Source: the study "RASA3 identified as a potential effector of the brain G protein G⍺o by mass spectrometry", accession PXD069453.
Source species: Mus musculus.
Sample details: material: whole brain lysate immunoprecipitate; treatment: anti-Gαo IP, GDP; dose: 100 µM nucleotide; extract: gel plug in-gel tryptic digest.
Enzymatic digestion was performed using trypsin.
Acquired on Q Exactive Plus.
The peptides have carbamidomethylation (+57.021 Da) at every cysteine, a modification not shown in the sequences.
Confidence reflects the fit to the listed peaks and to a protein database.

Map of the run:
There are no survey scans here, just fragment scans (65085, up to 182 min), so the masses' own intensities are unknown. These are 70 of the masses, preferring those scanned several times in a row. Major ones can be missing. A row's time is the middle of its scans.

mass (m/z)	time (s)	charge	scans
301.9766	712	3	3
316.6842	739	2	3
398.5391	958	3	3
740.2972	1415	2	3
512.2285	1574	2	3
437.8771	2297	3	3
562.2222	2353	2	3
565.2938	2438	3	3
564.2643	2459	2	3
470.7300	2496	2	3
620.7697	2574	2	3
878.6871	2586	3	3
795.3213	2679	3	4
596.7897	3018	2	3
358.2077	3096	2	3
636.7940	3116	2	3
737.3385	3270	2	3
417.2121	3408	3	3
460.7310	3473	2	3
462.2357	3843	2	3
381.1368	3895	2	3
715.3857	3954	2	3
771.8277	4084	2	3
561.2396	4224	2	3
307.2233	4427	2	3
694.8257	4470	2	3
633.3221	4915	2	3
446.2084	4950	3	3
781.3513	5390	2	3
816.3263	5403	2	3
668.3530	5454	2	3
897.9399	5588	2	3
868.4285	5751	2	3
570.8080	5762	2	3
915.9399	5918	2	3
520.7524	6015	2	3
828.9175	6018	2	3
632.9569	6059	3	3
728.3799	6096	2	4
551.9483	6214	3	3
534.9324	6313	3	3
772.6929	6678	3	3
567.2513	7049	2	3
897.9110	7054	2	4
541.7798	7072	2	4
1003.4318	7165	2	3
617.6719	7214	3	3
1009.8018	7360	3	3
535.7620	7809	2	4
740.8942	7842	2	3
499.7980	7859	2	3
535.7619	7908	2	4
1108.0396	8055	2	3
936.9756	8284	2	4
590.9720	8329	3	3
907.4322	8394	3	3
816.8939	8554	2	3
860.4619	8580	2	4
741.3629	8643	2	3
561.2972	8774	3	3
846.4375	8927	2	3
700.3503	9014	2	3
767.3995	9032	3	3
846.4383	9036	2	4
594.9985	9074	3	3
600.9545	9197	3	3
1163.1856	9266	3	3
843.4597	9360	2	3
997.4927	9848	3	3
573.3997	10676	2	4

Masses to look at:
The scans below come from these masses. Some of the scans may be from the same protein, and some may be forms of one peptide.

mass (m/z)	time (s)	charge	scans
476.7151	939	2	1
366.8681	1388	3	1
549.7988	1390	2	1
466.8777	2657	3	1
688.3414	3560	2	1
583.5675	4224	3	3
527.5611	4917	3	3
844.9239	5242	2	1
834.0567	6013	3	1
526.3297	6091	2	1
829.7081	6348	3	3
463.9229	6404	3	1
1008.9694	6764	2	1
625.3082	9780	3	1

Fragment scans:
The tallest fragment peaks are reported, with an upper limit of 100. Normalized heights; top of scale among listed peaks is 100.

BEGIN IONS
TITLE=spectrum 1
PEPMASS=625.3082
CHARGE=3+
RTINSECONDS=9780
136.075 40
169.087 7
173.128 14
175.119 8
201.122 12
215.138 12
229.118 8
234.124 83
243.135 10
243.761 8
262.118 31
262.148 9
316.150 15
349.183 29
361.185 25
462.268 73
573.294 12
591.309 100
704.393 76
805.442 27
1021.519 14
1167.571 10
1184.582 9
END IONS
Annotation: y(1) +R (175.12); y(2) +S (262.15); y(3) +S (349.18); y(4) +L (462.27); y(5) +E (591.31); y(6) +L (704.39); y(7) +T (805.44); y(9) +DT (1021.52); y(10) +Y (1184.58); b(2) +NF (262.12); b(3) +V (361.19); y(5)-18 (573.29); a(2) (234.12); SL-28 internal (173.13); SL internal (201.12); TL internal (215.14); VE internal (229.12); LE internal (243.14); VES internal (316.15); Imm-Y (136.08)
Possible sequences:
1) NFVESLYDTTLELSSR, probability 99%

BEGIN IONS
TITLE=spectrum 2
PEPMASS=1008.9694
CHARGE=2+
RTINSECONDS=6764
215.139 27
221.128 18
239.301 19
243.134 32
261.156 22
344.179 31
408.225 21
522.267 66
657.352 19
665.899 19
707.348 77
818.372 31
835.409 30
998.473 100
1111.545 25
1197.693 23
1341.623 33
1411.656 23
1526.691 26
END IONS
Annotation: y(2) +NK (261.16); y(3) +F (408.23); y(4) +N (522.27); y(6) +GQ (707.35); y(7) +Q (835.41); y(8) +Y (998.47); y(9) +L (1111.55); y(12) +AND (1411.66); y(13) +D (1526.69); b(2) +LE (243.13); b(3) +T (344.18); y(7)-17 (818.37); a(2) (215.14)
Possible sequences:
1) LETFDANDLYQGQNFNK, probability 99%

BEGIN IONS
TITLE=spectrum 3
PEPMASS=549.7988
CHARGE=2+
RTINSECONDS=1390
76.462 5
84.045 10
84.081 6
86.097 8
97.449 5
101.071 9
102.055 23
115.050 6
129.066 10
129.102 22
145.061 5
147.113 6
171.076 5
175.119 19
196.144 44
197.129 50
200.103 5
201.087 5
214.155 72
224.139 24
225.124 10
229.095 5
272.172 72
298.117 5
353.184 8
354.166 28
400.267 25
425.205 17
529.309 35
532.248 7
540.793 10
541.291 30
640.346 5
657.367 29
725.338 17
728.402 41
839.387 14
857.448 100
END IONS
Annotation: y(1) +R (175.12); y(2) +P (272.17); y(3) +K (400.27); y(4) +E (529.31); y(5) +Q (657.37); y(6) +A (728.40); y(7) +E (857.45); y(5)-17 (640.35); b(2)-18 (224.14); b(2)-17 (225.12); b(3)-18 (353.18); b(3)-17 (354.17); b(4)-17 (425.21); a(1) (101.07); a(2) (214.16); precursor-18^2 (540.79); precursor-17^2 (541.29); AQ internal (200.10); EA internal (201.09); Imm-E-18 (84.05); Imm-K-17 (84.08); Imm-L/I (86.10); Imm-E (102.06)
Possible sequences:
1) QIEAQEKPR, probability 99%

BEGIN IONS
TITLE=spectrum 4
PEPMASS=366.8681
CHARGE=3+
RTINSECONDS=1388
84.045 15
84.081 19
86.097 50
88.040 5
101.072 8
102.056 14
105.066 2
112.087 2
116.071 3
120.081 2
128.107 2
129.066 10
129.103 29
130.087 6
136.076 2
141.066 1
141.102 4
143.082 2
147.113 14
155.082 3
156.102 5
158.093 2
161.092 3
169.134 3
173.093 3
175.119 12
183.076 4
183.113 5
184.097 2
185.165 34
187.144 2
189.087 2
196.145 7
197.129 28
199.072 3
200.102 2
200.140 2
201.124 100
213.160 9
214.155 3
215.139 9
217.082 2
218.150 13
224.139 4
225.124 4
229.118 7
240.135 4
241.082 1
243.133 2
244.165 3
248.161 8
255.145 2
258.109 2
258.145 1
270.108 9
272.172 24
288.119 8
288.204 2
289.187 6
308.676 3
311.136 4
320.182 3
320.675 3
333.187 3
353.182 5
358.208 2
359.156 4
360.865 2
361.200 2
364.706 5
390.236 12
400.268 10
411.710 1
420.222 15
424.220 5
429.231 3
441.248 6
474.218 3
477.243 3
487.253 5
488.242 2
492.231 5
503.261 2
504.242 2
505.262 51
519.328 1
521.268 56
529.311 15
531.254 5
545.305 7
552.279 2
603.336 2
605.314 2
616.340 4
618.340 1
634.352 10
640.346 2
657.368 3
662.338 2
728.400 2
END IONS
Same neutral mass as scan 3, at another charge and at about the same time. Shared peaks include that scan's y(1), y(2), y(3), y(4), y(5) and y(6).
Annotation: y(1) +R (175.12); y(2) +P (272.17); y(3) +K (400.27); y(4) +E (529.31); y(5) +Q (657.37); y(6) +A (728.40); y(6)^2 (364.71); y(7)^2 +E (429.23); y(1)-17 (158.09); y(2)-17 (255.15); y(5)-17 (640.35); y(5)-18^2 (320.18); y(5)-17^2 (320.68); y(7)-18^2 (420.22); b(2)-18 (224.14); b(2)-17 (225.12); b(3)-18 (353.18); b(4)-18 (424.22); b(5)-18 (552.28); a(1) (101.07); a(2) (214.16); precursor-18^3 (360.87); Imm-E-18 (84.05); Imm-K-17 (84.08); Imm-L/I (86.10); Imm-E (102.06); Imm-R-17 (112.09); precursor-18^3 13C (361.20)
Possible sequences:
1) QIEAQEKPR, probability 99%

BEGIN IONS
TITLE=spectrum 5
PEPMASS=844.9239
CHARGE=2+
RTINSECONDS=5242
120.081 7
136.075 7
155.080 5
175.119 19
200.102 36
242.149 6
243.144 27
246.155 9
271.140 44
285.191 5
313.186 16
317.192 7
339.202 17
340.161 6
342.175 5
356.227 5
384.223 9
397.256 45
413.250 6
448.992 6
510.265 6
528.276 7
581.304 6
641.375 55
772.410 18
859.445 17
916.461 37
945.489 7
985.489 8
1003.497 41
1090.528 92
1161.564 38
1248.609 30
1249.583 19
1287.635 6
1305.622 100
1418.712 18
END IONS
Annotation: y(1) +R (175.12); y(2) +A (246.16); y(3) +A (317.19); y(6) +PNL (641.38); y(7) +M (772.41); y(8) +S (859.45); y(9) +G (916.46); y(10) +S (1003.50); y(11) +S (1090.53); y(12) +A (1161.56); y(13) +S (1248.61); y(14) +G (1305.62); y(15) +L (1418.71); b(3) +AAG (200.10); b(4) +A (271.14); b(5) +L (384.22); b(7) +GS (528.28); y(4)-17 (413.25); y(10)-18 (985.49); b(7)-18 (510.27); b(8)-18 (581.30); a(4) (243.14); a(5) (356.23); GAL internal (242.15); AGAL internal (313.19)
Possible sequences:
1) AAGALGSASSGSMPNLAAR, probability 99%

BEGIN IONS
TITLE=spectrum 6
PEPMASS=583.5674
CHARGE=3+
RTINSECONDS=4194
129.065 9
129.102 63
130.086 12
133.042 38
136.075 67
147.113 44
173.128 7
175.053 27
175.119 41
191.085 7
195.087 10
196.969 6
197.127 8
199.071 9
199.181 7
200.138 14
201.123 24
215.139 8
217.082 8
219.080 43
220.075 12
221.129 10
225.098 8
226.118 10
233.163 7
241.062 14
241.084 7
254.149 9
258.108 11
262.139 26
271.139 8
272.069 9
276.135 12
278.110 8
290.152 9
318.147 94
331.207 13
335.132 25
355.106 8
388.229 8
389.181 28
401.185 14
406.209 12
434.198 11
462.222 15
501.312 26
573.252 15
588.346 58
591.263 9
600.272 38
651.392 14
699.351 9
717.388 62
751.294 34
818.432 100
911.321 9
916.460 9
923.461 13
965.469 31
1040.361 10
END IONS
Annotation: y(1) +K (147.11); y(2) +D (262.14); y(4) +AE (462.22); y(5) +Q[Deamidated] (591.26); y(6) +C (751.29); y(7) +C (911.32); y(8) +E (1040.36); b(2) +YN (278.11); b(3) +G (335.13); b(4) +V (434.20); y(1)-18 (129.10); y(1)-17 (130.09); y(5)-18 (573.25); a(4) (406.21); NGV internal (271.14); Imm-C(cam) (133.04); Imm-Y (136.08)
Possible sequences:
1) YNGVFQECCQ[Deamidated]AEDK, probability 99%

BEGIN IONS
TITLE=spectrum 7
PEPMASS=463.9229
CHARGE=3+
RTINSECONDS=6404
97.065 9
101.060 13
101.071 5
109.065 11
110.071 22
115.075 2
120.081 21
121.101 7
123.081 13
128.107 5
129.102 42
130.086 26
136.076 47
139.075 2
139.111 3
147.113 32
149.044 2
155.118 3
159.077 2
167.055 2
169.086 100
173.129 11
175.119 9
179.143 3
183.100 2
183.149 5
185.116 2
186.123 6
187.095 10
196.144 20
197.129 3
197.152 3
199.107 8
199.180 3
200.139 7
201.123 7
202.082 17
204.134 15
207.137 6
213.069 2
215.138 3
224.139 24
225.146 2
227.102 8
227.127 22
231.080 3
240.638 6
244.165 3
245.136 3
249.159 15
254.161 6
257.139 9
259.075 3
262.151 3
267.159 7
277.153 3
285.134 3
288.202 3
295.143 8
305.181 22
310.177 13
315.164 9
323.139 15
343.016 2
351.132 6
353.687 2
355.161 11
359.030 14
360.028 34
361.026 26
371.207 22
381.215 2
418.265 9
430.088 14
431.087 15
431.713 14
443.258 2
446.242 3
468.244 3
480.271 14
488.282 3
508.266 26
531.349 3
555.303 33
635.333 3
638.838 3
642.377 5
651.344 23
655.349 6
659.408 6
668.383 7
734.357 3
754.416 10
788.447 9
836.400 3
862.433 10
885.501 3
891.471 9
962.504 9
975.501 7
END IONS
Annotation: y(1) +K (147.11); y(2) +Y (310.18); y(5) +MTL (655.35); y(6) +V (754.42); y(7) +H (891.47); y(7)^2 (446.24); y(8) +A (962.50); y(11)^2 +SNL (638.84); b(2) +LS (201.12); b(3) +N (315.16); y(1)-18 (129.10); y(1)-17 (130.09); a(2) (173.13); Imm-H (110.07); Imm-Y (136.08)
Possible sequences:
1) LSNLAHVMTLYK, probability 99%

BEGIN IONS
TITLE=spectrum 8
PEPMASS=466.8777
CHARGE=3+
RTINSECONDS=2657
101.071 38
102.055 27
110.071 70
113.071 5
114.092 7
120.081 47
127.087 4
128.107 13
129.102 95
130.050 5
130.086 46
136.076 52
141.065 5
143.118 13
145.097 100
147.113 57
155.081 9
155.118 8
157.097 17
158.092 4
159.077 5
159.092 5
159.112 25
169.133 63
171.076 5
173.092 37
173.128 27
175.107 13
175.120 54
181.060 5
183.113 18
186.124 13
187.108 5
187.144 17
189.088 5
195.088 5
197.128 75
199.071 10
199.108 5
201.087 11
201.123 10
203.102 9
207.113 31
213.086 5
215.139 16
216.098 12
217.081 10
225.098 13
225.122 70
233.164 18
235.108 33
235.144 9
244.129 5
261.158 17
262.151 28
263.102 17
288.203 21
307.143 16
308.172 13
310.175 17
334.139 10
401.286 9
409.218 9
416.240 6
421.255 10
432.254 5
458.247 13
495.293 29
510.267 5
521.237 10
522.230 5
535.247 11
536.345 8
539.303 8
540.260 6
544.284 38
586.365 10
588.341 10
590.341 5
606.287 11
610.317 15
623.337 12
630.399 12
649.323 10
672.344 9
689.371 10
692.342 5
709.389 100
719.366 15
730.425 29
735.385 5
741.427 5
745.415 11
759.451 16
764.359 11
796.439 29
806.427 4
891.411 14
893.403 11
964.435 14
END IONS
Annotation: y(1) +K (147.11); y(2) +C (307.14); y(4) +DV (521.24); y(6) +DK (764.36); y(7) +E (893.40); y(8) +A (964.44); b(2) +TA (173.09); y(1)-18 (129.10); y(1)-17 (130.09); b(2)-18 (155.08); a(2) (145.10); Imm-E (102.06); Imm-F (120.08)
Possible sequences:
1) TADFAEDKDVCK, probability 98%

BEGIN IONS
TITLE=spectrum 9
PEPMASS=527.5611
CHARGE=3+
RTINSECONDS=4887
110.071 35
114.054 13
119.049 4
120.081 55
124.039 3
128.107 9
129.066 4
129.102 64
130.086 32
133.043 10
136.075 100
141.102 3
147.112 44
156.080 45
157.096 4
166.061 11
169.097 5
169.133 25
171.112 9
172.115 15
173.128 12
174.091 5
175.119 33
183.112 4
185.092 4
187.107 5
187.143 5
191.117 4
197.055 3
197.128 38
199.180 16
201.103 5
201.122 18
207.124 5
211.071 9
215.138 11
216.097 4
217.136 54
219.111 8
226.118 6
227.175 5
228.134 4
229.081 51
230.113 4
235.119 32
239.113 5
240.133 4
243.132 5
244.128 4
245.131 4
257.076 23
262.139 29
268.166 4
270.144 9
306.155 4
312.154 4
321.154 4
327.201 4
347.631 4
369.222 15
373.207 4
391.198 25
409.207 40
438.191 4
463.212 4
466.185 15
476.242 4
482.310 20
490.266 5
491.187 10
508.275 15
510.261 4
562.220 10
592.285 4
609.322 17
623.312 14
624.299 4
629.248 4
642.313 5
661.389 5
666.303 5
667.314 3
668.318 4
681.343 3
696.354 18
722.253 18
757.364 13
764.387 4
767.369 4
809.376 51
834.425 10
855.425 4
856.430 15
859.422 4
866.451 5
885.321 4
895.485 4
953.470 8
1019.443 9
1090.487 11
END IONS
Annotation: y(1) +K (147.11); y(2) +D (262.14); y(3) +F (409.21); y(4) +V (508.28); y(5) +T (609.32); y(6) +S (696.35); y(7) +Y (859.42); y(8) +C (1019.44); y(9) +A (1090.49); b(2) +[Delta:H(2)C(2)]-DD (257.08); b(4) +PH (491.19); b(5) +A (562.22); b(6) +C (722.25); b(7) +Y (885.32); y(1)-18 (129.10); y(1)-17 (130.09); y(2)-18 (244.13); y(3)-18 (391.20); y(4)-18 (490.27); a(1) (114.05); a(2) (229.08); TV-28 internal (173.13); TV-18 internal (183.11); TV internal (201.12); PH-28 internal (207.12); PH internal (235.12); PHA internal (306.16); PHAC internal (466.19); PHACY internal (629.25); Imm-H (110.07); Imm-F (120.08); Imm-C(cam) (133.04); Imm-Y (136.08)
Possible sequences:
1) [Delta:H(2)C(2)]-DDPHACYSTVFDK, probability 85%
2) something unlisted, probability 15%

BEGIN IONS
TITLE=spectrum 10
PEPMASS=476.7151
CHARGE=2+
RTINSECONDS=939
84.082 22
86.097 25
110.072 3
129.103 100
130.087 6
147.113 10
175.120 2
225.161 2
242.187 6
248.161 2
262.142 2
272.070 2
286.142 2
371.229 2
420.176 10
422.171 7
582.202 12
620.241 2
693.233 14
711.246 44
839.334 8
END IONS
Annotation: y(1) +K (147.11); y(2) +D (262.14); y(3) +C (422.17); y(4) +C (582.20); y(5) +E (711.25); y(6) +K (839.33); y(6)^2 (420.18); b(2) +LK (242.19); b(3) +E (371.23); y(1)-18 (129.10); y(1)-17 (130.09); y(5)-18 (693.23); b(2)-17 (225.16); Imm-K-17 (84.08); Imm-L/I (86.10)
Possible sequences:
1) LKECCDK, probability 99%

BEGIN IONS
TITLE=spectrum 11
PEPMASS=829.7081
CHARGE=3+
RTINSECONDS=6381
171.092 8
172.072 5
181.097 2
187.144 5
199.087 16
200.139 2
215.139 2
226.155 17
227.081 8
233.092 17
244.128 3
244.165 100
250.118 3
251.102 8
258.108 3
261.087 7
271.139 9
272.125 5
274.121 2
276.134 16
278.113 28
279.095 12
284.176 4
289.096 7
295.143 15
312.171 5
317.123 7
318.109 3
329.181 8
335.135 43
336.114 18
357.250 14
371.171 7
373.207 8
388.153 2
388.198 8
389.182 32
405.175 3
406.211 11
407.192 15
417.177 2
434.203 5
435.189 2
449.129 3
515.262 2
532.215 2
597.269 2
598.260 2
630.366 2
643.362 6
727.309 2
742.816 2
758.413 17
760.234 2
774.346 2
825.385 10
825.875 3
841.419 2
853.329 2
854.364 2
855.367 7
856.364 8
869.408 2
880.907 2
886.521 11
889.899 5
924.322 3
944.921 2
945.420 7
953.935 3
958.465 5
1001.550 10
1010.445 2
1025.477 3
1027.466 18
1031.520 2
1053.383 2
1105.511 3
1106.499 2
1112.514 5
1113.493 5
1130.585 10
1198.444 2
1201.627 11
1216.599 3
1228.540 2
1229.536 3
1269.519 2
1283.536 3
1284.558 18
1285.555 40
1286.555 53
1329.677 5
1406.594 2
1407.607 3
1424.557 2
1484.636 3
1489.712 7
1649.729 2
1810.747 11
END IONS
Against scan 6, this peptide measures about 738.42 Da heavier. Recurring here: scan 6's b(2), b(3) and b(4). Shifted by that mass: that scan's y(5) to 1329.68 (y(12) here), y(6) to 1489.71 (y(13) here), y(7) to 1649.73 (y(14) here).
Annotation: y(2) +PK (244.17); y(3) +L (357.25); y(5) +CL (630.37); y(7) +GA (758.41); y(8) +K (886.52); y(9) +D (1001.55); y(10) +E (1130.59); y(11) +A (1201.63); y(12) +Q (1329.68); y(13) +C (1489.71); y(14) +C (1649.73); y(14)^2 (825.39); y(15)^2 +E (889.90); y(16)^2 +Q (953.94); y(17)^2 +F (1027.47); y(19)^2 +GV (1105.51); b(2) +YN (278.11); b(3) +G (335.14); b(4) +V (434.20); y(2)-18 (226.16); y(15)-18^2 (880.91); y(16)-18^2 (944.92); y(16)-17^2 (945.42); b(2)-17 (261.09); b(3)-18 (317.12); b(3)-17 (318.11); b(4)-17 (417.18); b(19)-18^2 (1113.49); a(2) (250.12); a(4) (406.21); NG internal (172.07); DK internal (244.13); QE internal (258.11); NGV internal (271.14); CL internal (274.12); FQ internal (276.13); CQ internal (289.10); FQE internal (405.18); CCQ internal (449.13)
Possible sequences:
1) YNGVFQECCQAEDKGACLLPK, probability 99%

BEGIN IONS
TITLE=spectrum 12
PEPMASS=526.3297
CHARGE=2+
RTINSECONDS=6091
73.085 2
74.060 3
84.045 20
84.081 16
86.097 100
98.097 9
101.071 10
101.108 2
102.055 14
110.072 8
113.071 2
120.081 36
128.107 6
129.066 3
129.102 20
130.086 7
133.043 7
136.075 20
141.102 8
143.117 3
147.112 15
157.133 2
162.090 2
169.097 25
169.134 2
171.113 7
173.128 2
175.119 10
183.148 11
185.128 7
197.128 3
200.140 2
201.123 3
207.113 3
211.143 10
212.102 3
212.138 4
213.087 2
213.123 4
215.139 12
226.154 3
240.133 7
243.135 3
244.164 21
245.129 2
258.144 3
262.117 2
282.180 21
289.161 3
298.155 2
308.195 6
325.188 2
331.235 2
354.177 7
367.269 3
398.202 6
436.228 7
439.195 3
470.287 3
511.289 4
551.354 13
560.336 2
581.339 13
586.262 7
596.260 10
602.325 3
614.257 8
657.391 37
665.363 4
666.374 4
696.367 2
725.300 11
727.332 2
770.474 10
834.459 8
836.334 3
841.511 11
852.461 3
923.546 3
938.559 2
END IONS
Annotation: y(1) +K (147.11); y(3) +AL (331.24); y(5) +TQ (560.34); y(6) +P (657.39); y(7) +L (770.47); y(8) +A (841.51); y(9) +P (938.56); b(2) +LP (211.14); b(3) +A (282.18); y(1)-18 (129.10); y(1)-17 (130.09); a(2) (183.15); PTQA internal (398.20); PTQAL internal (511.29); Imm-T (74.06); Imm-Q-17 (84.05); Imm-K-17 (84.08); Imm-L/I (86.10); Imm-Q (101.07); Imm-K (101.11)
Possible sequences:
1) LPALPTQALK, probability 99%

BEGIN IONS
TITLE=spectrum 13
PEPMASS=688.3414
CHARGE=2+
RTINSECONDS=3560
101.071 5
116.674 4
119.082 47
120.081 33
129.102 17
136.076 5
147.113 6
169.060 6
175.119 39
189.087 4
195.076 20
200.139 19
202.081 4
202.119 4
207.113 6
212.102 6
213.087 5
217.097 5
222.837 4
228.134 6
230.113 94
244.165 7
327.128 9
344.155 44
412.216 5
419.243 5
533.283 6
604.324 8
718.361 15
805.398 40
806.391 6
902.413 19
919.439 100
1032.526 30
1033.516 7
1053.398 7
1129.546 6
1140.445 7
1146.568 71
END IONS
Annotation: y(1) +R (175.12); y(3) +ML (419.24); y(4) +N (533.28); y(5) +A (604.32); y(6) +N (718.36); y(7) +S (805.40); y(8) +N (919.44); y(9) +I (1032.53); y(10) +N (1146.57); b(2) +TQ (230.11); b(3) +N (344.16); y(8)-17 (902.41); y(10)-17 (1129.55); b(2)-18 (212.10); b(2)-17 (213.09); b(3)-17 (327.13); a(2) (202.12); NI-28 internal (200.14); NS internal (202.08); NI internal (228.13); Imm-Q (101.07)
Possible sequences:
1) TQNINSNANMLR, probability 99%

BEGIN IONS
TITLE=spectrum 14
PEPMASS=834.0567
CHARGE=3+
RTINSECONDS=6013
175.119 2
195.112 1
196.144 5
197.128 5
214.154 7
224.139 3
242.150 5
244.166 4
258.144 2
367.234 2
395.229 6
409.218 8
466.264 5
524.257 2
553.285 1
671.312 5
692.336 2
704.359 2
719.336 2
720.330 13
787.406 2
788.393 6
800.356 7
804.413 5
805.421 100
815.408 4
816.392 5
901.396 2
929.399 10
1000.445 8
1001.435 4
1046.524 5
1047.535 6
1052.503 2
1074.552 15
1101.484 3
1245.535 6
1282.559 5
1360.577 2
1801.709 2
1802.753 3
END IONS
Annotation: y(1) +R (175.12); y(3) +SF (409.22); y(5) +FD (671.31); y(6) +E (800.36); y(7) +E (929.40); y(8) +A (1000.45); y(9) +T (1101.48); y(11) +GS (1245.54); y(12) +D (1360.58); b(2) +QL (242.15); b(2)-18 (224.14); a(2) (214.15)
Possible sequences:
1) QLISEKPSQEDGSTAEEFDSFR, probability 99%

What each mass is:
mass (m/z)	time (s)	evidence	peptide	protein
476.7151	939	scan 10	LKECCDK	ALB of Bos taurus, a contaminant
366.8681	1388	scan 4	QIEAQEKPR	Sptbn1
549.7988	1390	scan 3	QIEAQEKPR	Sptbn1
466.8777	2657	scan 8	TADFAEDKDVCK	ALB of Bos taurus, a contaminant
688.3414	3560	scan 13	TQNINSNANMLR	Ckap5
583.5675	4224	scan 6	YNGVFQECCQ[Deamidated]AEDK	ALB of Bos taurus, a contaminant
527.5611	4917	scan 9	[Delta:H(2)C(2)]-DDPHACYSTVFDK	ALB of Bos taurus, a contaminant
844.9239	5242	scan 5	AAGALGSASSGSMPNLAAR	Frmd4a
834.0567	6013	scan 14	QLISEKPSQEDGSTAEEFDSFR	Camlg
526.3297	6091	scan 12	LPALPTQALK	Frmd4a
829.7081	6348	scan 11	YNGVFQECCQAEDKGACLLPK	ALB of Bos taurus, a contaminant
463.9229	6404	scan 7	LSNLAHVMTLYK	Fry
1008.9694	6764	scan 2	LETFDANDLYQGQNFNK	Arhgef7
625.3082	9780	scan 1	NFVESLYDTTLELSSR	Fry

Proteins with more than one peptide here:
- Scans 1 and 7: 2 peptides of Protein furry homolog (Fry, E9Q8I9). These scans cover residues 339-354 and 2190-2201 of its 3020 residues.
- Scans 5 and 12: 2 peptides of FERM domain-containing protein 4A (Frmd4a, Q8BIE6). These scans cover residues 151-160 and 774-792 of its 1020 residues.
- Scans 6, 8, 9, 10 and 11: 5 peptides of Albumin (ALB, P02769, Bos taurus), a common contaminant. These scans cover residues 184-204, 298-304, 329-340 and 387-399 of its 607 residues.